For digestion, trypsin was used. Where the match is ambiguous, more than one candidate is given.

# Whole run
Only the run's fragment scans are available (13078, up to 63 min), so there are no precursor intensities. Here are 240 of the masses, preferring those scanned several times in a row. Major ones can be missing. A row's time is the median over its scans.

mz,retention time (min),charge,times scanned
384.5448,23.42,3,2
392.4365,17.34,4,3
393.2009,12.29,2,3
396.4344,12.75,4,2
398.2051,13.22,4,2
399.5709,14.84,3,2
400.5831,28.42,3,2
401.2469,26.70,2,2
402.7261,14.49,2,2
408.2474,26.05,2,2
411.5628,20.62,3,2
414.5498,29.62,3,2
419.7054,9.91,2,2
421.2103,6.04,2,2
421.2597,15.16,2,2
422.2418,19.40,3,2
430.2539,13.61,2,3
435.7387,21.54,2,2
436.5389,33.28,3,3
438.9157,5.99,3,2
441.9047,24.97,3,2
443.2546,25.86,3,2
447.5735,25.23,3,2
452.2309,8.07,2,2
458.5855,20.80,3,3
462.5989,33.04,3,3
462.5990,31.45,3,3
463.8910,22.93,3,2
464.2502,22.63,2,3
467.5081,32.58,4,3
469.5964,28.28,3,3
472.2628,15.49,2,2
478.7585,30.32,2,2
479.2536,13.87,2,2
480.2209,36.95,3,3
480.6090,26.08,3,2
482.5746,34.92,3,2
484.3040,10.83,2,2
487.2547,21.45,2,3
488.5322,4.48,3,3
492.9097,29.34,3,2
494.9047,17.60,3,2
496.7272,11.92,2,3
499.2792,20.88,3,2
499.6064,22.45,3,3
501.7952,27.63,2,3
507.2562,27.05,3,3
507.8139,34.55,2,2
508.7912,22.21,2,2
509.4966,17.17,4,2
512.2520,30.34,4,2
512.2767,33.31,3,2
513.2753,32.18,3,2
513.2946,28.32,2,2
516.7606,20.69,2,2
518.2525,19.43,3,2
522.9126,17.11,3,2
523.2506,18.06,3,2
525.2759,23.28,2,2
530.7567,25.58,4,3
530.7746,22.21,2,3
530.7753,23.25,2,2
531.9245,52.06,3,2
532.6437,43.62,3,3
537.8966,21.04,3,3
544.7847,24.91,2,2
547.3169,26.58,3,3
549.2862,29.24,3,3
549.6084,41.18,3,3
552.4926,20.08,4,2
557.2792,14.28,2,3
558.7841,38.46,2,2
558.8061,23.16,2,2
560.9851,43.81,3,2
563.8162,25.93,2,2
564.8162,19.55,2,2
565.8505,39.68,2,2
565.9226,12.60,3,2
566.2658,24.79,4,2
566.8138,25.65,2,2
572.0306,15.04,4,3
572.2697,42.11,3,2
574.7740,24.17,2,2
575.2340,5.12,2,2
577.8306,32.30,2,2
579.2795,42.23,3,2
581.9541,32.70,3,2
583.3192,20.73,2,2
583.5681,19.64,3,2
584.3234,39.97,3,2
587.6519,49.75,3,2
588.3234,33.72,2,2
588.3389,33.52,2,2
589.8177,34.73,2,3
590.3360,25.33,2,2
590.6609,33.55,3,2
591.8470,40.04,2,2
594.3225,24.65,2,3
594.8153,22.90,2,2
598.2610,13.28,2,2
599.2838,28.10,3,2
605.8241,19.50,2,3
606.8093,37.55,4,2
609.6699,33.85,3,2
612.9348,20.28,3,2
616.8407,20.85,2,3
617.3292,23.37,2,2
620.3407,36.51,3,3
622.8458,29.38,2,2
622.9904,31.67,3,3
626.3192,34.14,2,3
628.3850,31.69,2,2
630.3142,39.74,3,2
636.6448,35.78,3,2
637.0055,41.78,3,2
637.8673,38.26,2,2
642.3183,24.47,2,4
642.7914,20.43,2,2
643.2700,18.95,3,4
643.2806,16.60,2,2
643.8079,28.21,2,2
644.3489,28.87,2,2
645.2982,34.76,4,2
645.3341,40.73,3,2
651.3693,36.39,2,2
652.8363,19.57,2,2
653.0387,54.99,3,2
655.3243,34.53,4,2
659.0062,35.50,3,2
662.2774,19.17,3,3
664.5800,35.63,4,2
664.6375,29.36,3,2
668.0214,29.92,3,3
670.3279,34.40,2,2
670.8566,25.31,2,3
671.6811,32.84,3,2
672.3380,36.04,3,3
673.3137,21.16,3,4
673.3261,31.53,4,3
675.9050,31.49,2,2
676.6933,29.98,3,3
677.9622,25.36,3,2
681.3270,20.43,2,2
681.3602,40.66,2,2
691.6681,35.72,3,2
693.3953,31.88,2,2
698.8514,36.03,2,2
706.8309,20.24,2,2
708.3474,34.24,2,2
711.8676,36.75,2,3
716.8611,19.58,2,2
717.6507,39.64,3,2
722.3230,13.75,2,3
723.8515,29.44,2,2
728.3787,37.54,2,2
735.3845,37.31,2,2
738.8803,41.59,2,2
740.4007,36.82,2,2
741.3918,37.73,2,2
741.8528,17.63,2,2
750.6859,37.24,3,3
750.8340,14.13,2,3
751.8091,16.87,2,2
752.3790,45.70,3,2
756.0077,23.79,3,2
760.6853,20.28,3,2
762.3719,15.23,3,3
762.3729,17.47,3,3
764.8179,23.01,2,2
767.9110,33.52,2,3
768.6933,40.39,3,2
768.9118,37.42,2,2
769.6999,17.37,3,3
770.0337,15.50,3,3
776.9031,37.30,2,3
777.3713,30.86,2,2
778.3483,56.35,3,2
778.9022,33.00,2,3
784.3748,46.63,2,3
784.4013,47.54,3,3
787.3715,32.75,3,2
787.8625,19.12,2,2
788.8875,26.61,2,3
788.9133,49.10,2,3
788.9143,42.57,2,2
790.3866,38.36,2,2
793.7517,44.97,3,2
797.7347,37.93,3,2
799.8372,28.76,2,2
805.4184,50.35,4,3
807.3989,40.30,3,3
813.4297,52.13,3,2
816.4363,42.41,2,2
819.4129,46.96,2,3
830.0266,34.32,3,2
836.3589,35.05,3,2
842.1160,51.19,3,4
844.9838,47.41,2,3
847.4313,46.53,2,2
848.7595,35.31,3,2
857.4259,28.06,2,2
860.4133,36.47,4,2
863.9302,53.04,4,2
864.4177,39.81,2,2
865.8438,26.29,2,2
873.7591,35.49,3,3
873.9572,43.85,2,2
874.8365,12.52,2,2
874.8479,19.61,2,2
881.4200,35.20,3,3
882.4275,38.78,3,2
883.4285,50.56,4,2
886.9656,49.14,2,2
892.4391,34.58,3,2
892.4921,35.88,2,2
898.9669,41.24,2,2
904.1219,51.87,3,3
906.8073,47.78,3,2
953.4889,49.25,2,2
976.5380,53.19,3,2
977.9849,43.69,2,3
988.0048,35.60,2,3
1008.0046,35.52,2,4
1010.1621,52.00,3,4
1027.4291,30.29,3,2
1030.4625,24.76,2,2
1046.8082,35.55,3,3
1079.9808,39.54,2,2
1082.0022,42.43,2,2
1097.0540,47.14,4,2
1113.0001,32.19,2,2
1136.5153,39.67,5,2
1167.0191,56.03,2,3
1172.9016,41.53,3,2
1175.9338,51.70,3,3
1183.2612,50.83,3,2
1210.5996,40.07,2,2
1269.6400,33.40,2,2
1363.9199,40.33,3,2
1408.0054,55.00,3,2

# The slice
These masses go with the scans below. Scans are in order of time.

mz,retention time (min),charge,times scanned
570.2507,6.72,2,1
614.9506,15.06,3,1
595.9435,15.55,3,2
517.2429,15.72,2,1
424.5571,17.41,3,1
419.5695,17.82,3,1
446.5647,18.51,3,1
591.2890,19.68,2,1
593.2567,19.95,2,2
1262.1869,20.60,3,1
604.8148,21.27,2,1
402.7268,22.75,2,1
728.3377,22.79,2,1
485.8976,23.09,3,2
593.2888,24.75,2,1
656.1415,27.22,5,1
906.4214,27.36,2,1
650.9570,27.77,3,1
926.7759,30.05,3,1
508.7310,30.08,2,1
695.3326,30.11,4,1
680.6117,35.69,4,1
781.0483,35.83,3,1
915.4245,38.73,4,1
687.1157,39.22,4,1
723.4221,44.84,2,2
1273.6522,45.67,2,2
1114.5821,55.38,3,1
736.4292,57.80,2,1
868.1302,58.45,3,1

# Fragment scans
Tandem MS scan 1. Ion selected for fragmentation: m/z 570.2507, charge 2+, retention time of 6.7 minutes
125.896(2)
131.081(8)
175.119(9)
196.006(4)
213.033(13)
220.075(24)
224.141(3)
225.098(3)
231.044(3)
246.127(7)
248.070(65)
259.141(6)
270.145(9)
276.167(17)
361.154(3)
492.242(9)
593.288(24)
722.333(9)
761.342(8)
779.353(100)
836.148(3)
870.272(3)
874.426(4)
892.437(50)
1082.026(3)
Rank 1: SC(cam)IGETSETR (secure, 99%)
Explained peaks:
779.35: y7
248.07: b2
892.44: y8
220.08: a2
593.29: y5
276.17: y2
722.33: y6
175.12: y1
492.24: y4
761.34: y7-H2O
259.14: y2-NH3
874.43: y8-H2O
361.15: b3

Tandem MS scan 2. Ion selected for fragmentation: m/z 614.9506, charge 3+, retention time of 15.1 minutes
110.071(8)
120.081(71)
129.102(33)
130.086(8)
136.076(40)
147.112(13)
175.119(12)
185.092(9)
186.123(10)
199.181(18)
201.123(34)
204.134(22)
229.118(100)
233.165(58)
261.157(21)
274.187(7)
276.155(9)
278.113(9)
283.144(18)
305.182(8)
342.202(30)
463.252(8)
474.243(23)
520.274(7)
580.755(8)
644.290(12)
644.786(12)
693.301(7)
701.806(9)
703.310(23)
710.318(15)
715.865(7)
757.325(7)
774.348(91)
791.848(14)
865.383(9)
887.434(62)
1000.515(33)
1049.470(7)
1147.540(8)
Rank 1: IFYNQQNH(cam)YDGTTGK (uncertain, 50%); else IFYNQQNHYD(cam)GTTGK (outside chance, 20%)
Explained peaks, taking the likeliest candidate:
120.08: Imm-F
233.17: a2
136.08: Imm-Y
129.10: y1-H2O
204.13: y2
261.16: b2
710.32: y12^2
791.85: y13^2
147.11: y1
644.79: y11-NH3^2
644.29: y11-H2O^2
186.12: y2-H2O
865.38: y14^2
701.81: y12-NH3^2
130.09: y1-NH3
110.07: Imm-H
463.25: y5
580.76: y10-NH3^2
305.18: y3
1049.47: y9

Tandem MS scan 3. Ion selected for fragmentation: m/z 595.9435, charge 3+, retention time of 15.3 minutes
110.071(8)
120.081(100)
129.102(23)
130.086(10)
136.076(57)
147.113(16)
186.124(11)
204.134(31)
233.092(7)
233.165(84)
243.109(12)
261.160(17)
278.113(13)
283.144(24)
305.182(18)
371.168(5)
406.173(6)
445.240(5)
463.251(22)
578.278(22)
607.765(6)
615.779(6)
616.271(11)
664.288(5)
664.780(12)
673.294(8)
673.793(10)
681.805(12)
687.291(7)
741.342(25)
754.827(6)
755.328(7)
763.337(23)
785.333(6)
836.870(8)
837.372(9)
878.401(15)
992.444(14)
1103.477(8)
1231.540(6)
Rank 1: IFYNQQNHYDGTTGK (secure, 99%)
Explained peaks:
120.08: Imm-F
233.17: a2
136.08: Imm-Y
204.13: y2
741.34: y7
763.34: y13^2
129.10: y1-H2O
463.25: y5
578.28: y6
305.18: y3
261.16: b2
147.11: y1
878.40: y8
992.44: y9
278.11: YN internal
681.81: y12^2
243.11: NQ internal
616.27: y11-NH3^2
186.12: y2-H2O
130.09: y1-NH3
673.79: y12-NH3^2 13C
837.37: y14^2 13C
673.29: y12-NH3^2
836.87: y14^2
1103.48: y10-NH3
110.07: Imm-H
755.33: y13-NH3^2 13C
615.78: y11-H2O^2
1231.54: y11-NH3
754.83: y13-NH3^2
406.17: YNQ internal
445.24: y5-H2O
371.17: NQQ internal

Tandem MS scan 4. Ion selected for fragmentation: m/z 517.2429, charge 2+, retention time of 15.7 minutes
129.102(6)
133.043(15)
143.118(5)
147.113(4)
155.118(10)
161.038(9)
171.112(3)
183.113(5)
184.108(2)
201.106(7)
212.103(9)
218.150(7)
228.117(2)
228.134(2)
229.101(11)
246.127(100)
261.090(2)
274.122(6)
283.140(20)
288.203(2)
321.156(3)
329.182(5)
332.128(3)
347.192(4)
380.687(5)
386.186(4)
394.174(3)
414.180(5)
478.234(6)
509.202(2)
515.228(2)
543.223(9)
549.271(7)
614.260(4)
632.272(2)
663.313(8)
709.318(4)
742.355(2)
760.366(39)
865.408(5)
Rank 1: C(cam)LPNAMEAK (secure, 99%)
Explained peaks:
246.13: a2
760.37: y7
283.14: PNA internal
133.04: a1
212.10: PN internal
543.22: PNAME internal
663.31: y6
218.15: y2
549.27: y5
478.23: y4
129.10: y1-H2O
274.12: b2
414.18: PNAM internal
380.69: y7^2
329.18: y3-H2O
347.19: y3
614.26: PNAMEA internal
147.11: y1
332.13: AME internal
261.09: ME internal
184.11: PN-CO internal
742.36: y7-H2O

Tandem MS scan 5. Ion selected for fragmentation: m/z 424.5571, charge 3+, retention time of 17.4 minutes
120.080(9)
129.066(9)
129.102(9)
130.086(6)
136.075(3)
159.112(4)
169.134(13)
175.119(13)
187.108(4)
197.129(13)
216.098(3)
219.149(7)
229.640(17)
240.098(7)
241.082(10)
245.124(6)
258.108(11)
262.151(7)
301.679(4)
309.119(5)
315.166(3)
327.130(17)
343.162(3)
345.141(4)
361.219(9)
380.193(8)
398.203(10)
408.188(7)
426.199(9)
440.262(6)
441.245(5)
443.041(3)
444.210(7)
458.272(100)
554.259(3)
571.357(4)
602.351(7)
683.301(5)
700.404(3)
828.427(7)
Rank 1: EQSVQEIPVSR (secure, 99%)
Explained peaks:
458.27: y4
229.64: y4^2
327.13: b3-H2O
197.13: PV internal
169.13: PV-CO internal
175.12: y1
258.11: b2
241.08: b2-NH3
361.22: y3
426.20: b4-H2O
444.21: b4
240.10: b2-H2O
262.15: y2
440.26: y4-H2O
245.12: y2-NH3
683.30: b6-H2O
441.25: y4-NH3
345.14: b3
187.11: SV internal
159.11: SV-CO internal
571.36: y5
554.26: b5-H2O
315.17: QSV internal
216.10: QS internal
700.40: y6

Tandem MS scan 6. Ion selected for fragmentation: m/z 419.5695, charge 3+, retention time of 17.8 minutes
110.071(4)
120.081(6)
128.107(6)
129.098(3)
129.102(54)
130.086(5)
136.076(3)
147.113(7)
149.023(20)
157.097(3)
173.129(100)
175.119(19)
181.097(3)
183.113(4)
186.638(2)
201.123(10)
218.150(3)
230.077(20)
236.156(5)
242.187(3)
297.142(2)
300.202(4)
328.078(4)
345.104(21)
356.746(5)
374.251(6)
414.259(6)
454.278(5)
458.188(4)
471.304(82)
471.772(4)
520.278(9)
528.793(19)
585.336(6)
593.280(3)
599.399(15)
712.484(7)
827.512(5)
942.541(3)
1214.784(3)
Rank 1: SLNDDLKPAKR (secure, 99%)
Explained peaks:
173.13: a2
471.30: y4
345.10: NDD internal
230.08: ND internal
528.79: y9^2
175.12: y1
599.40: y5
201.12: b2
520.28: y9-NH3^2
712.48: y6
585.34: y10^2
414.26: y7^2
374.25: y3
356.75: y6^2
827.51: y7
454.28: y4-NH3
236.16: y4^2
458.19: LNDD internal
300.20: y5^2
471.77: y8^2
183.11: b2-H2O
242.19: LK internal
942.54: y8

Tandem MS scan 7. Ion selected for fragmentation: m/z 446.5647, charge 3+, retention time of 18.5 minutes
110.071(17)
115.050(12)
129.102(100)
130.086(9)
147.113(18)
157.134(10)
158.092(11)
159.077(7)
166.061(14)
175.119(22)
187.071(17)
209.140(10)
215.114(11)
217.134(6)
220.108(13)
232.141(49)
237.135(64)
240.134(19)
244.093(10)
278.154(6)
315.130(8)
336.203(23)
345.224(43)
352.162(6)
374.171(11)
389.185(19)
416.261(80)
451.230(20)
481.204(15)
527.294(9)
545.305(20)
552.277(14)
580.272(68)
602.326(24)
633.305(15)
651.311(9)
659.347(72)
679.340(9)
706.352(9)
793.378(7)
Rank 1: VHVDEVGGEALGR (secure, 99%)
Explained peaks:
416.26: y4
659.35: y7
580.27: b5
237.14: b2
232.14: y2
345.22: y3
602.33: y6
336.20: b3
175.12: y1
545.31: y5
451.23: b4
187.07: GE internal
110.07: Imm-H
481.20: HVDE internal
552.28: a5
115.05: GG internal
215.11: y2-NH3
158.09: y1-NH3
209.14: a2
244.09: GGE internal
527.29: y5-H2O
679.34: b6
315.13: GGEA internal
159.08: GE-CO internal
793.38: b8
352.16: HVD internal

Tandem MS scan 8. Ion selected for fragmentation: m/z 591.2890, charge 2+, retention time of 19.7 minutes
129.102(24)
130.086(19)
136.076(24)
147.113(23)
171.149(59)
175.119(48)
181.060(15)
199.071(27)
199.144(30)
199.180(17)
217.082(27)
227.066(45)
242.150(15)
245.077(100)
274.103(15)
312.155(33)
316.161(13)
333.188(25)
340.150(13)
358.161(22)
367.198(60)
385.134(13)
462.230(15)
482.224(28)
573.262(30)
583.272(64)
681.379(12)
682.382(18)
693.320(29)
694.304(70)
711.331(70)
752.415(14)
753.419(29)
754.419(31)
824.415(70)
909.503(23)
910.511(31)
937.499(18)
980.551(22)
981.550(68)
Rank 1: EDIIQTDGYK (secure, 99%)
Explained peaks:
245.08: b2
711.33: y6
824.42: y7
694.30: y6-NH3
583.27: y5
367.20: y3
227.07: b2-H2O
693.32: y6-H2O
482.22: y4
217.08: a2
136.08: Imm-Y
129.10: y1-H2O
147.11: y1
358.16: b3
130.09: y1-NH3
937.50: y8
274.10: TDG internal
242.15: IQ internal
340.15: b3-H2O

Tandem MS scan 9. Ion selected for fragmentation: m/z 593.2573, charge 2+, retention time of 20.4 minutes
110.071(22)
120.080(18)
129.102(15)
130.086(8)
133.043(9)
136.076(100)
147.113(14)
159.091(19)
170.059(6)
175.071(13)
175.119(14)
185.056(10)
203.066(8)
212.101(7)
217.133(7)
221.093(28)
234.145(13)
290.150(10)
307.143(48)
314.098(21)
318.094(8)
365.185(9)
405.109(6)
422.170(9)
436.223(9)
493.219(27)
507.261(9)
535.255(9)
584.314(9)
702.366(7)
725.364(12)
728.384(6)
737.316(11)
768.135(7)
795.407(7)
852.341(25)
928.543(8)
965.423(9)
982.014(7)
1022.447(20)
Rank 1: YGLDSDLN(deam)C(cam)K (secure, 99%)
Explained peaks:
136.08: Imm-Y
307.14: y2
221.09: b2
852.34: y7
1022.45: y9
129.10: y1-H2O
147.11: y1
175.07: DS-CO internal
737.32: y6
185.06: DS-H2O internal
422.17: y3
965.42: y8
535.26: y4
133.04: Imm-C(cam)
130.09: y1-NH3
203.07: DS internal
318.09: DSD internal

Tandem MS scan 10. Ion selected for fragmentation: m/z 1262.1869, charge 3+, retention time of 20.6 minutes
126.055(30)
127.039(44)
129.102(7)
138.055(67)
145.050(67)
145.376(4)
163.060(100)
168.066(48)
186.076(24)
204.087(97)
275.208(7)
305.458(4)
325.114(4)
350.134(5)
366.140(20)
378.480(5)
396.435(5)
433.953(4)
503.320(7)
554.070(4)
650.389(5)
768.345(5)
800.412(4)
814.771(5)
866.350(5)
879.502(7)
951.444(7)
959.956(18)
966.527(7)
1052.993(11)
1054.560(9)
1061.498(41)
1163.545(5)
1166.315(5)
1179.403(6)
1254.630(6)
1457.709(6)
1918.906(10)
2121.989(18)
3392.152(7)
Rank 1: FSDSLDSN(HexNAc2Hex9)SSTQFEVKK at M+1 (probable, 90%)
Explained peaks:
204.09: HexNAc
138.06: HexNAc fragment
168.07: HexNAc-2H2O
1061.50: Y1^2
186.08: HexNAc-H2O
366.14: HexHexNAc
959.96: Y0^2
2121.99: Y1
1918.91: Y0
966.53: y8
879.50: y7
129.10: y1-H2O
275.21: y2
503.32: y4
1254.63: y11
350.13: b3
866.35: b8
650.39: y5

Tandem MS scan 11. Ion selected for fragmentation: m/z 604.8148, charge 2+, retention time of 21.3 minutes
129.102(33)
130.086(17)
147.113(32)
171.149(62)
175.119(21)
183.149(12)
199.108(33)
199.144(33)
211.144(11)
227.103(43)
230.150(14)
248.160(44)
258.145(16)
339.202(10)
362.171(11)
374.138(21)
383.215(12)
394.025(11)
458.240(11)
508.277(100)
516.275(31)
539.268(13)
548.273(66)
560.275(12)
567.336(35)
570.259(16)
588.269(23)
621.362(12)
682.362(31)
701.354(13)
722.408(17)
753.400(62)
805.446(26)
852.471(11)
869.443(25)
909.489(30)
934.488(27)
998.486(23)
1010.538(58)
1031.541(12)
Rank 1: IPEM(ox)TLPYTK (secure, 99%)
Explained peaks:
508.28: y4
548.27: y9^2
248.16: y2
227.10: PE internal
199.11: PE-CO internal
129.10: y1-H2O
147.11: y1
516.28: y9-CH4SO^2
934.49: y8-CH4SO
805.45: y7-CH4SO
869.44: y7
588.27: b5
998.49: y8
374.14: PEM(ox) internal
130.09: y1-NH3
722.41: y6
570.26: b5-H2O
230.15: y2-H2O
701.35: b6
539.27: y9-H2O^2
1031.54: y9-CH4SO
183.15: a2
621.36: y5
560.28: a5
362.17: M(ox)TL internal
211.14: b2

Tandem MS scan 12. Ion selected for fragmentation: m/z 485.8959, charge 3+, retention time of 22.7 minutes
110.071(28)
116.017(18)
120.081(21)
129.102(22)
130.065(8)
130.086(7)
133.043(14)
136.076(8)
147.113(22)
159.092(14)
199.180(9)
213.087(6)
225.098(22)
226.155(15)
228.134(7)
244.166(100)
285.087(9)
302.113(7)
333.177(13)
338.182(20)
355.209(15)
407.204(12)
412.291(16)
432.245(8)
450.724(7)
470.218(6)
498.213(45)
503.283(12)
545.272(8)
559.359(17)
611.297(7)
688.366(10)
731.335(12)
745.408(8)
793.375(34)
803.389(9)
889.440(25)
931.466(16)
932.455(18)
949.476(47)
Rank 1: HSIC(cam)INGEWDPK (secure, 99%)
Explained peaks:
244.17: y2
498.21: b4
110.07: Imm-H
129.10: y1-H2O
147.11: y1
225.10: b2
338.18: b3
226.16: y2-H2O
159.09: Imm-W
133.04: Imm-C(cam)
731.34: y6
545.27: y4
130.09: y1-NH3
228.13: IN internal
611.30: b5
302.11: WD internal
470.22: a4
213.09: DP internal

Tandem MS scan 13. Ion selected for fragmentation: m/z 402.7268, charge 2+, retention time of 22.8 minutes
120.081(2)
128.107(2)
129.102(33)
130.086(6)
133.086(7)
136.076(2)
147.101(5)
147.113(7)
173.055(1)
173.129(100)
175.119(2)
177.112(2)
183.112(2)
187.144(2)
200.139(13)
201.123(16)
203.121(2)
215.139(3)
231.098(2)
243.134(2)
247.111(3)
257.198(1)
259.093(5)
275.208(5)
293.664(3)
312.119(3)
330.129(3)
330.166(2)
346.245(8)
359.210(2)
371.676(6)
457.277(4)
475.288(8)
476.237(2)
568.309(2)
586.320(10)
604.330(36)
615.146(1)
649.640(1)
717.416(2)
Rank 1: SLEEAKK (secure, 99%)
Explained peaks:
173.13: a2
604.33: y5
129.10: y1-H2O
201.12: b2
200.14: AK internal
586.32: y5-H2O
475.29: y4
346.25: y3
147.11: y1
130.09: y1-NH3
275.21: y2
259.09: EE internal
457.28: y4-H2O
215.14: LE-CO internal
330.13: EEA internal
312.12: EEA-H2O internal
293.66: y5-H2O^2
717.42: y6
359.21: y6^2
183.11: b2-H2O
243.13: LE internal
330.17: b3
231.10: EE-CO internal
257.20: y2-H2O

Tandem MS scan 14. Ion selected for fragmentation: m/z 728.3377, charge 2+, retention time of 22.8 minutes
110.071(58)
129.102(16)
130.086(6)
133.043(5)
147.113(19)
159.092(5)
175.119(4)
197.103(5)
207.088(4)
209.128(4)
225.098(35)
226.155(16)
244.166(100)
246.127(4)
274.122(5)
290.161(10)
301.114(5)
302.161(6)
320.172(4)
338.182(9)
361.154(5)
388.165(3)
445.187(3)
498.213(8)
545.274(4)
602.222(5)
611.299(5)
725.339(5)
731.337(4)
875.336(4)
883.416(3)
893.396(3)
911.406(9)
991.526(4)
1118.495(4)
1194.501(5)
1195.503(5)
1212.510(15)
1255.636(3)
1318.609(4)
The same neutral mass as scan 12, in a different charge state and at about the same time. Shared peaks include that scan's b2, b3, b4, b5, y1, y2, y4 and y6.
Rank 1: HSIC(cam)INGEWDPK (secure, 99%)
Explained peaks:
244.17: y2
110.07: Imm-H
225.10: b2
147.11: y1
129.10: y1-H2O
226.16: y2-H2O
1212.51: b10
911.41: b8
338.18: b3
498.21: b4
130.09: y1-NH3
1195.50: b10-H2O 13C
1194.50: b10-H2O
274.12: IC(cam) internal
361.15: SIC(cam) internal
725.34: b6
197.10: a2
611.30: b5
301.11: NGE internal
133.04: Imm-C(cam)
159.09: Imm-W
1118.50: y9
1318.61: y11
545.27: y4
320.17: b3-H2O
731.34: y6
207.09: b2-H2O
246.13: IC(cam)-CO internal
445.19: C(cam)ING internal
388.17: C(cam)IN internal
893.40: b8-H2O

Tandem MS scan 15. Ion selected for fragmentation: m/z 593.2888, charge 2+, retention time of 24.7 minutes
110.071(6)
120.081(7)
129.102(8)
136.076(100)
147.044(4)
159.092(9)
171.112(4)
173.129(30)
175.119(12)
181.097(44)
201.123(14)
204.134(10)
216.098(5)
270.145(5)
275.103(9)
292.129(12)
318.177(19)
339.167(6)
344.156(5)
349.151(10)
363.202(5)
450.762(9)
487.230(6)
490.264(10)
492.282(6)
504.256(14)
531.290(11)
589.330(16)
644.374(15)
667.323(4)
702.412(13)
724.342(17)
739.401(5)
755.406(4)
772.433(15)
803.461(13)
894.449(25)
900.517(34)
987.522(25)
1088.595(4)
Rank 1: YQGLGYWNGK (secure, 99%)
Explained peaks:
136.08: Imm-Y
894.45: y8
318.18: y3
724.34: y6
504.26: y4
292.13: b2
204.13: y2
349.15: b3
275.10: b2-NH3
159.09: Imm-W
129.10: y1-H2O
487.23: y4-NH3
667.32: y5
171.11: GL internal

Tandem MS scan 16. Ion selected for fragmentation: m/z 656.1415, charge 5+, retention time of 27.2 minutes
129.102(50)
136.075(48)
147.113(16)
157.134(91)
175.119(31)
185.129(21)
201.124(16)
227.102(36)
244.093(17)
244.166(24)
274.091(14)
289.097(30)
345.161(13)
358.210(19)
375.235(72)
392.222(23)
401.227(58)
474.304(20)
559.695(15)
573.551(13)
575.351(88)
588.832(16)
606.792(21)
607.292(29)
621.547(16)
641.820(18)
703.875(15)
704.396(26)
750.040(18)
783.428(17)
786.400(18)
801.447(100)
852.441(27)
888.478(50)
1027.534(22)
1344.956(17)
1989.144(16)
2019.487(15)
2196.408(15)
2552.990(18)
Rank 1: ALC(cam)QKPEISN(deam)GKLSVEKDQYVSPETVTVR (favoured, 80%); else ALC(cam)QKPEISNGKLSVEKDQ(deam)YVSPETVTVR (outside chance, 5%)
Explained peaks, taking the likeliest candidate:
801.45: y7
157.13: a2
575.35: y5
375.24: y3
401.23: y7^2
888.48: y8
136.08: Imm-Y
227.10: PE internal
175.12: y1
289.10: C(cam)Q internal
704.40: y6
392.22: y7-H2O^2
1027.53: b9
185.13: b2
474.30: y4
358.21: y3-NH3
244.09: DQ internal
201.12: IS internal
345.16: b3

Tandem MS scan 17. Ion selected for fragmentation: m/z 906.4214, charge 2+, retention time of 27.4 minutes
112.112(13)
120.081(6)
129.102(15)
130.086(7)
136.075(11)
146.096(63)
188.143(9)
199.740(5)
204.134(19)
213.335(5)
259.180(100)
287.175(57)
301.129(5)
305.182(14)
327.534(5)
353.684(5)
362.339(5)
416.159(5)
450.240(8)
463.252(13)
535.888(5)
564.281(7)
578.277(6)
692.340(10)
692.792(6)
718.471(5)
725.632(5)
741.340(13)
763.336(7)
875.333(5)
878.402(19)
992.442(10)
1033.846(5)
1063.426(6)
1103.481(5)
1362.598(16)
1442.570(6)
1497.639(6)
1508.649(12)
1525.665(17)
Compared with scan 3, the neutral mass is about 26.02 Da heavier. Shared peaks include scan 3's y2, y3, y5, y6, y7, y8, y9 and y13^2. Shifted by that mass: scan 3's b2 to 287.18.
Rank 1: (+26)-IFYNQQNHYDGTTGK (probable, 85%)
Explained peaks:
259.18: a2
287.18: b2
204.13: y2
878.40: y8
1525.67: y13
1362.60: y12
129.10: y1-H2O
305.18: y3
463.25: y5
112.11: a1
741.34: y7
1508.65: y13-NH3
136.08: Imm-Y
992.44: y9
692.34: b5
450.24: b3
763.34: y13^2
130.09: y1-NH3
564.28: b4
578.28: y6
120.08: Imm-F
1103.48: y10-NH3
416.16: HYD internal
301.13: HY internal

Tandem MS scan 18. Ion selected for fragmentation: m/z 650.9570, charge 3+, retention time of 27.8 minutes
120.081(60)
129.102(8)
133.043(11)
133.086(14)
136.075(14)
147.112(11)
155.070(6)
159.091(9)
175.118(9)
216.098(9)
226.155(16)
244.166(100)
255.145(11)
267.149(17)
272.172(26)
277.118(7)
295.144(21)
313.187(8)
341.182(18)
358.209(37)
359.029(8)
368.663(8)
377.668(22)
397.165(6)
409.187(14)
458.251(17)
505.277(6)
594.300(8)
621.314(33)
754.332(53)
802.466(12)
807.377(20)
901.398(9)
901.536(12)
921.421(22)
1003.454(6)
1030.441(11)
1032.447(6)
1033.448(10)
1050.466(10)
Rank 1: C(cam)PRPQDFENGEYWPR (secure, 99%)
Explained peaks:
120.08: Imm-F
754.33: b6
621.31: y4
272.17: y2
377.67: b6^2
921.42: y7
807.38: y6
458.25: y3
136.08: Imm-Y
255.15: y2-NH3
1030.44: b8
133.04: a1
1050.47: y8
159.09: Imm-W
175.12: y1
901.40: b7
594.30: PRPQD internal
368.66: b6-H2O^2
277.12: FE internal
397.17: b3-NH3
1032.45: y8-H2O

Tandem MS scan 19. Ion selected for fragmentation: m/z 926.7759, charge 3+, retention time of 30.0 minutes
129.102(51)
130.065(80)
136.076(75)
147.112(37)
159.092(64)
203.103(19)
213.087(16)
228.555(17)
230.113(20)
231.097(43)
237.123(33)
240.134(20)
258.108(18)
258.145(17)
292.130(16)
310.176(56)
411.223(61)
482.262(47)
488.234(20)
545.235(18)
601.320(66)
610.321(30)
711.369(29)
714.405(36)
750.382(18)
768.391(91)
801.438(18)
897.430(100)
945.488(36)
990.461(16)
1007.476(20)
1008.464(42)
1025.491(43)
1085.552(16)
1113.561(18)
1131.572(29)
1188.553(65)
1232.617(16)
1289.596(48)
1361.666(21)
Rank 1: KETEILSGSWTEQTYQEGTQATYK (secure, 99%)
Explained peaks:
897.43: y8
768.39: y7
136.08: Imm-Y
601.32: b5
1188.55: y10
159.09: Imm-W
411.22: y3
310.18: y2
129.10: y1-H2O
1289.60: y11
482.26: y4
1025.49: y9
231.10: ET internal
1008.46: y9-NH3
147.11: y1
945.49: b9
714.41: b6
610.32: y5
1131.57: b10
711.37: y6
1361.67: b12
240.13: b2-H2O
488.23: b4
1007.48: y9-H2O
230.11: QT internal
203.10: ET-CO internal
801.44: b7
1113.56: b10-H2O
545.24: WTEQ internal
258.11: EQ internal
750.38: y7-H2O
258.15: b2
213.09: ET-H2O internal
1232.62: b11
292.13: YQ internal

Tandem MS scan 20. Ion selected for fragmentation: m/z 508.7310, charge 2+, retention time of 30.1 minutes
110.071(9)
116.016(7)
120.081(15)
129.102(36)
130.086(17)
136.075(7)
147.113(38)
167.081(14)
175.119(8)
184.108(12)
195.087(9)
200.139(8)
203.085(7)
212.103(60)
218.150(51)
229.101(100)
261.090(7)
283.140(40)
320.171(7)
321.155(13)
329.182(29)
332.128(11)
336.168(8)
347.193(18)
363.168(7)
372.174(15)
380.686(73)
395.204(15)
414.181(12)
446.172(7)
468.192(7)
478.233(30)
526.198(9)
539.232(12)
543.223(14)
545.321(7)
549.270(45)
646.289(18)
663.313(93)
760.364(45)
Compared with scan 4, the neutral mass is about 17.02 Da lighter. The peaks in common include that scan's y1, y2, y3, y4, y5, y6, y7 and y7^2.
Rank 1: C(pyrocam)LPNAMEAK (favoured, 75%)
Explained peaks:
229.10: a2
663.31: y6
380.69: y7^2
212.10: PN internal
218.15: y2
549.27: y5
760.36: y7
283.14: PNA internal
147.11: y1
129.10: y1-H2O
478.23: y4
329.18: y3-H2O
646.29: y6-NH3
347.19: y3
130.09: y1-NH3
372.17: y7-NH3^2
543.22: PNAME internal
184.11: PN-CO internal
414.18: PNAM internal
539.23: b5
332.13: AME internal
200.14: y2-H2O
116.02: a1
446.17: NAME internal
261.09: ME internal
468.19: b4
203.09: AM internal

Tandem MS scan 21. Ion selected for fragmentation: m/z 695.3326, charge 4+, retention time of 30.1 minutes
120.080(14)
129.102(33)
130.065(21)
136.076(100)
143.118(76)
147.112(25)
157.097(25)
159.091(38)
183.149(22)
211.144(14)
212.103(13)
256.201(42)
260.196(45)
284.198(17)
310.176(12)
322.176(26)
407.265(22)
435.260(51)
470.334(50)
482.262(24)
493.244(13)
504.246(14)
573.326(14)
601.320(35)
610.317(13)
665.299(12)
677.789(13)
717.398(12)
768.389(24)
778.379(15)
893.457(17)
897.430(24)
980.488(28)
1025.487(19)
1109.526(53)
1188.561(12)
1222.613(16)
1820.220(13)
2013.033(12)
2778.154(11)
Same neutral mass as scan 19, in a different charge state and at about the same time. The peaks in common include that scan's y1, y2, y4, y5, y7, y8, y9 and y10.
Rank 1: KETEILSGSWTEQTYQEGTQATYK (probable, 90%)
Explained peaks:
136.08: Imm-Y
159.09: Imm-W
601.32: b5
129.10: y1-H2O
147.11: y1
482.26: y4
897.43: y8
768.39: y7
1025.49: y9
573.33: a5
504.25: y9-H2O^2
610.32: y5
310.18: y2
1188.56: y10

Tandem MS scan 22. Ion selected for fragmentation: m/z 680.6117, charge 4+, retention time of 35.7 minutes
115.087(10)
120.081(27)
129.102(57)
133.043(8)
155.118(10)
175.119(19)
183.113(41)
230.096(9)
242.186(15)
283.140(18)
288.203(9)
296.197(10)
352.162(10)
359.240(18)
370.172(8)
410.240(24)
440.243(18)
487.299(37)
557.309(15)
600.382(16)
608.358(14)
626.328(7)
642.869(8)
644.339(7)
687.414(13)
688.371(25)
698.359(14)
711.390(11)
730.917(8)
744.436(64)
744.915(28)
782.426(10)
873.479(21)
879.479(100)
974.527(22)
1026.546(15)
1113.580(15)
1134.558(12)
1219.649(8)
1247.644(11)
Rank 1: LKYETTIRPIC(cam)LPC(cam)TEGSIQALR (secure, 99%)
Explained peaks:
744.44: y7
487.30: y4
744.92: b12^2
688.37: b11^2
974.53: y9
873.48: y8
175.12: y1
359.24: y3
600.38: y5
242.19: b2
608.36: b10^2
687.41: y6
1134.56: y10
288.20: y2
133.04: Imm-C(cam)

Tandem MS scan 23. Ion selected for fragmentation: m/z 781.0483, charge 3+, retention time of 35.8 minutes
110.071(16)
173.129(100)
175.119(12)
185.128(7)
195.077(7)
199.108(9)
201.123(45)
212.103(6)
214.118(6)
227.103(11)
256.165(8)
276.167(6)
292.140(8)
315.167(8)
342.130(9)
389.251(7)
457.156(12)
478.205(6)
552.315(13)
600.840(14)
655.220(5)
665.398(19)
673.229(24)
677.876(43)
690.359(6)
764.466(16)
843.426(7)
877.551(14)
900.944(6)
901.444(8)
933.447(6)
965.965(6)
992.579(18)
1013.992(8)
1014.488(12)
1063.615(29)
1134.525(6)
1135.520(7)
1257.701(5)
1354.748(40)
Rank 1: TVNPEDDTDPGHADLVLYITR (secure, 99%)
Explained peaks:
173.13: a2
201.12: b2
677.88: y12^2
1354.75: y12
1063.62: y9
673.23: PEDDTD internal
665.40: y5
992.58: y8
764.47: y6
110.07: Imm-H
877.55: y7
600.84: y10^2
552.32: y4
175.12: y1
1014.49: y18^2 13C
457.16: PEDD internal
227.10: PE internal
342.13: PED internal
199.11: PE-CO internal
315.17: b3
292.14: PGH internal
901.44: y16^2 13C
1013.99: y18^2
389.25: y3
843.43: y15^2
900.94: y16^2
478.21: PGHAD internal
212.10: NP internal
214.12: VN internal
276.17: y2
1257.70: y11

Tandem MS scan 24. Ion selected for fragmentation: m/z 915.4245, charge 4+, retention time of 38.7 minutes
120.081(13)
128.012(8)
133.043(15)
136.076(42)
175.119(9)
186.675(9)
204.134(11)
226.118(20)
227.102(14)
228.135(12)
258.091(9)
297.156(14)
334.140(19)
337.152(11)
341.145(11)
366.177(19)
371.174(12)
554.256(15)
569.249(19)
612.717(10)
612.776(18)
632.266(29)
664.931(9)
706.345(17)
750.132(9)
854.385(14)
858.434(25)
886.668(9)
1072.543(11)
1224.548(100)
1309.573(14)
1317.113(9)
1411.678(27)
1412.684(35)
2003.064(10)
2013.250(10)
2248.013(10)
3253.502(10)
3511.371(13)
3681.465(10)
Rank 1: LDHGQDTEVDGAAC(cam)AGLVQPQASIPC(cam)IVADC(cam)AYR at M+1 (uncertain, 60%)
Explained peaks:
1224.55: y10
136.08: Imm-Y
366.18: b3
569.25: y4
612.78: y10^2
133.04: Imm-C(cam)
854.39: y7
297.16: PQA internal
1309.57: b13
371.17: IPC(cam) internal
175.12: y1

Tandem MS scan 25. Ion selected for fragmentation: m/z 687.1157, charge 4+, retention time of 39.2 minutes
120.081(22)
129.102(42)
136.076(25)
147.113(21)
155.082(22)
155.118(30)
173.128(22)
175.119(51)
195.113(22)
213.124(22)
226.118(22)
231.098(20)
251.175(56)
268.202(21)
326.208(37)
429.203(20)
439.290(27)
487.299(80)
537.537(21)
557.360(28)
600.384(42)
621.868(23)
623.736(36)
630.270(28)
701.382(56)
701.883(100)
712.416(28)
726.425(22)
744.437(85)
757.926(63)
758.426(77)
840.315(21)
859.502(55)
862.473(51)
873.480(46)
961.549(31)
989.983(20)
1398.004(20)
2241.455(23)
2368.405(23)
Rank 1: (+26)-LKYETTIRPIC(cam)LPC(cam)TEGSIQALR (outside chance, 35%)
Explained peaks:
744.44: y7
487.30: y4
758.43: b12^2 13C
757.93: b12^2
251.18: b2-NH3
701.38: b11^2
175.12: y1
873.48: y8
600.38: y5
136.08: Imm-Y
726.43: y7-H2O
268.20: b2

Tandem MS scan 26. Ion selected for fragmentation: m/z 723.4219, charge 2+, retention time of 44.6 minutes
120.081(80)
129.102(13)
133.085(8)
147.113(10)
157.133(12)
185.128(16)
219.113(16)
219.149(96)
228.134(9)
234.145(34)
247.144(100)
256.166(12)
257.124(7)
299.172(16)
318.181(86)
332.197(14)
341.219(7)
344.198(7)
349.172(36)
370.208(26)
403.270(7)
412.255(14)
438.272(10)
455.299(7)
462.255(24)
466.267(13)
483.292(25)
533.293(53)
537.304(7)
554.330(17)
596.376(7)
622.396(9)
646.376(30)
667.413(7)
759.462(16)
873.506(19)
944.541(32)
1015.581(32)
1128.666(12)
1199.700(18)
Rank 1: VFALAANLIAIDSK (secure, 99%)
Explained peaks:
247.14: b2
219.15: a2
318.18: b3
120.08: Imm-F
533.29: y5
349.17: y3
234.15: y2
944.54: y9
1015.58: y10
646.38: y6
370.21: LAAN internal
462.26: y4
873.51: y8
1199.70: y12
759.46: y7
185.13: AL internal
299.17: ANL internal
219.11: FA internal
332.20: FAL internal
412.26: ANLI internal
129.10: y1-H2O
256.17: ALA internal
157.13: AL-CO internal
1128.67: y11
147.11: y1
228.13: NL internal
257.12: AAN internal
341.22: NLI internal

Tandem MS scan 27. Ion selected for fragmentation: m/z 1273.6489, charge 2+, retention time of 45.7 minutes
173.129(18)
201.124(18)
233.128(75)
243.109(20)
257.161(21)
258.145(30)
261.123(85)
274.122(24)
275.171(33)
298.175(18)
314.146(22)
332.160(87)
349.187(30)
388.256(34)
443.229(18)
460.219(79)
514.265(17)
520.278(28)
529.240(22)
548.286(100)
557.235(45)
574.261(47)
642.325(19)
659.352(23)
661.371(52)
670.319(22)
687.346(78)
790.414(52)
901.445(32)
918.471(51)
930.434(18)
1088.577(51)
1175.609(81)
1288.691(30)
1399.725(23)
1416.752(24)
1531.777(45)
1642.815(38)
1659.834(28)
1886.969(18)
Rank 1: SLPYAQNIQDQLSGLQELC(cam)LQK (secure, 99%)
Explained peaks:
548.29: y4
332.16: PYA internal
261.12: PY internal
1175.61: y10
460.22: PYAQ internal
687.35: PYAQNI internal
233.13: PY-CO internal
661.37: y5
790.41: y6
918.47: y7
1088.58: y9
574.26: PYAQN internal
1531.78: y13
1642.82: y14-NH3
388.26: y3
275.17: y2
901.45: y7-NH3
258.15: y2-NH3
1288.69: y11
1659.83: y14
1416.75: y12
274.12: LC(cam) internal
1399.73: y12-NH3
314.15: AQN internal
257.16: y2-H2O
243.11: QN internal
642.33: b6-H2O
1886.97: y16
173.13: a2
298.18: b3
443.23: b4-H2O
201.12: b2
514.27: b5-H2O

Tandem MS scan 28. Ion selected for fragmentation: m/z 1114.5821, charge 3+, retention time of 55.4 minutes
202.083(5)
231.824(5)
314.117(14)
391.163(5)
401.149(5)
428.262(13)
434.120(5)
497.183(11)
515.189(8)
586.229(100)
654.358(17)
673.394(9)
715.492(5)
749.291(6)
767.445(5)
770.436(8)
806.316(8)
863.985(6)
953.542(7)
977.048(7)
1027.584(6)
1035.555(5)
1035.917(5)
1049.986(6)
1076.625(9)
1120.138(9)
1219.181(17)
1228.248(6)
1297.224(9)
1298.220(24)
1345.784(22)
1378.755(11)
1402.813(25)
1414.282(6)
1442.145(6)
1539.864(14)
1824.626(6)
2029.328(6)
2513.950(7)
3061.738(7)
Rank 1: C(pyrocam)VASNAYGVAQSVVNLSVHGPPVVSVLPEGPVR (uncertain, 40%)
Explained peaks:
586.23: b6
1402.81: y14
1345.78: y13
654.36: y6
1219.18: y24^2
1539.86: y15
314.12: b3
428.26: y4
1378.76: y27^2
497.18: b5-H2O
673.39: y13^2
1297.22: y26^2
806.32: b8
515.19: b5
770.44: y15^2
953.54: y9
977.05: y19^2
1414.28: y28^2
749.29: b7
202.08: SN internal
401.15: b4
767.45: y7

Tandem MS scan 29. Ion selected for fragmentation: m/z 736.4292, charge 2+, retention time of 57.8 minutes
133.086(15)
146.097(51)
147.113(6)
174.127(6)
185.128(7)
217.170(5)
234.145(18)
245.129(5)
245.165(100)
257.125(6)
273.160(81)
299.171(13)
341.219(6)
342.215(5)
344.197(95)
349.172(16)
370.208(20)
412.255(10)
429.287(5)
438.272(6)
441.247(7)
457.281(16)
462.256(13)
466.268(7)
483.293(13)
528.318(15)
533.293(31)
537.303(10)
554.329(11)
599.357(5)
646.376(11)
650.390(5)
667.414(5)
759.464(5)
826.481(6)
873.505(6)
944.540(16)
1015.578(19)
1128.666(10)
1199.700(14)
Against scan 26, this peptide measures about 26.01 Da heavier. Recurring here: that scan's y5, y6, y7, y8, y9, y10, y11 and y12. Moved by the same mass: scan 26's b2 to 273.16, b3 to 344.20.
Rank 1: (+26)-VFALAANLIAIDSK (probable, 90%)
Explained peaks:
245.17: a2
344.20: b3
273.16: b2
533.29: y5
370.21: LAAN internal
1015.58: y10
234.15: y2
944.54: y9
457.28: b4
349.17: y3
528.32: b5
1199.70: y12
462.26: y4
299.17: ANL internal
646.38: y6
412.26: ANLI internal
1128.67: y11
185.13: AL internal
873.51: y8
257.13: AAN internal
147.11: y1
341.22: NLI internal
826.48: b8
599.36: b6
759.46: y7
429.29: a4

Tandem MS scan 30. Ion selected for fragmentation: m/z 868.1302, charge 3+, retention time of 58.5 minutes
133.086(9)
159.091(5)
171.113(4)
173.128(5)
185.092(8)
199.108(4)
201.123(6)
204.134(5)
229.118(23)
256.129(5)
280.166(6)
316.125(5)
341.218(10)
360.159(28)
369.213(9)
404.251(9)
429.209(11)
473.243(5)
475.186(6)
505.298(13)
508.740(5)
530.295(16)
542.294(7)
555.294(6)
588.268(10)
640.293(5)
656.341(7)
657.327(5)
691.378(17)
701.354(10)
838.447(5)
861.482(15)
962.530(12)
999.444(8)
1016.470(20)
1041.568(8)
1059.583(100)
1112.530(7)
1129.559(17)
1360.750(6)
Rank 1: LDMLDLSNNLLTTVPTGLWTSLGK (secure, 99%)
Explained peaks:
1059.58: y10
360.16: b3
229.12: b2
1016.47: b9
691.38: y6
1129.56: b10
530.30: y10^2
861.48: y8
505.30: y5
962.53: y9
429.21: LSNN internal
341.22: NLL internal
588.27: b5
701.35: b6
404.25: y4
369.21: PTGL internal
999.44: b9-NH3
1041.57: y10-H2O
656.34: PTGLWT internal
1112.53: b10-NH3
201.12: a2
1360.75: y13
555.29: PTGLW internal
475.19: DMLD internal
473.24: b4
204.13: y2
256.13: PTG internal
159.09: Imm-W
316.13: SNN internal
199.11: PT internal
171.11: GL internal

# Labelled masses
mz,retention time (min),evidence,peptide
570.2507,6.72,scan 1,SC(cam)IGETSETR
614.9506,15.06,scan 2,IFYNQQNH(cam)YDGTTGK (only a guess)
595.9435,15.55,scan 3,IFYNQQNHYDGTTGK
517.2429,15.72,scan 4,C(cam)LPNAMEAK
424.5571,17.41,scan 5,EQSVQEIPVSR
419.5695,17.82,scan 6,SLNDDLKPAKR
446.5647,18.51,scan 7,VHVDEVGGEALGR
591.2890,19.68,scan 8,EDIIQTDGYK
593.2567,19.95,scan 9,YGLDSDLN(deam)C(cam)K
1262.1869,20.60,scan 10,FSDSLDSN(HexNAc2Hex9)SSTQFEVKK at M+1
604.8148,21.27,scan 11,IPEM(ox)TLPYTK
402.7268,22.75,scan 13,SLEEAKK
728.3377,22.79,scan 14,HSIC(cam)INGEWDPK
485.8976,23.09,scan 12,HSIC(cam)INGEWDPK
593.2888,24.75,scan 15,YQGLGYWNGK
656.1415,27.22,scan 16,ALC(cam)QKPEISN(deam)GKLSVEKDQYVSPETVTVR (uncertain)
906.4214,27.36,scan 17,(+26)-IFYNQQNHYDGTTGK
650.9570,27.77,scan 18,C(cam)PRPQDFENGEYWPR
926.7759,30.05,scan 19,KETEILSGSWTEQTYQEGTQATYK
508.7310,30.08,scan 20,C(pyrocam)LPNAMEAK (uncertain)
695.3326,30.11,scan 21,KETEILSGSWTEQTYQEGTQATYK
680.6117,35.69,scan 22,LKYETTIRPIC(cam)LPC(cam)TEGSIQALR
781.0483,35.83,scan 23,TVNPEDDTDPGHADLVLYITR
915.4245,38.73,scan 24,LDHGQDTEVDGAAC(cam)AGLVQPQASIPC(cam)IVADC(cam)AYR at M+1 (uncertain)
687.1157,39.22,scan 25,(+26)-LKYETTIRPIC(cam)LPC(cam)TEGSIQALR (only a guess)
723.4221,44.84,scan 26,VFALAANLIAIDSK
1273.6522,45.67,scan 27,SLPYAQNIQDQLSGLQELC(cam)LQK
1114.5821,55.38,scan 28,C(pyrocam)VASNAYGVAQSVVNLSVHGPPVVSVLPEGPVR (only a guess)
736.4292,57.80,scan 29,(+26)-VFALAANLIAIDSK
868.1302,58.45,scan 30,LDMLDLSNNLLTTVPTGLWTSLGK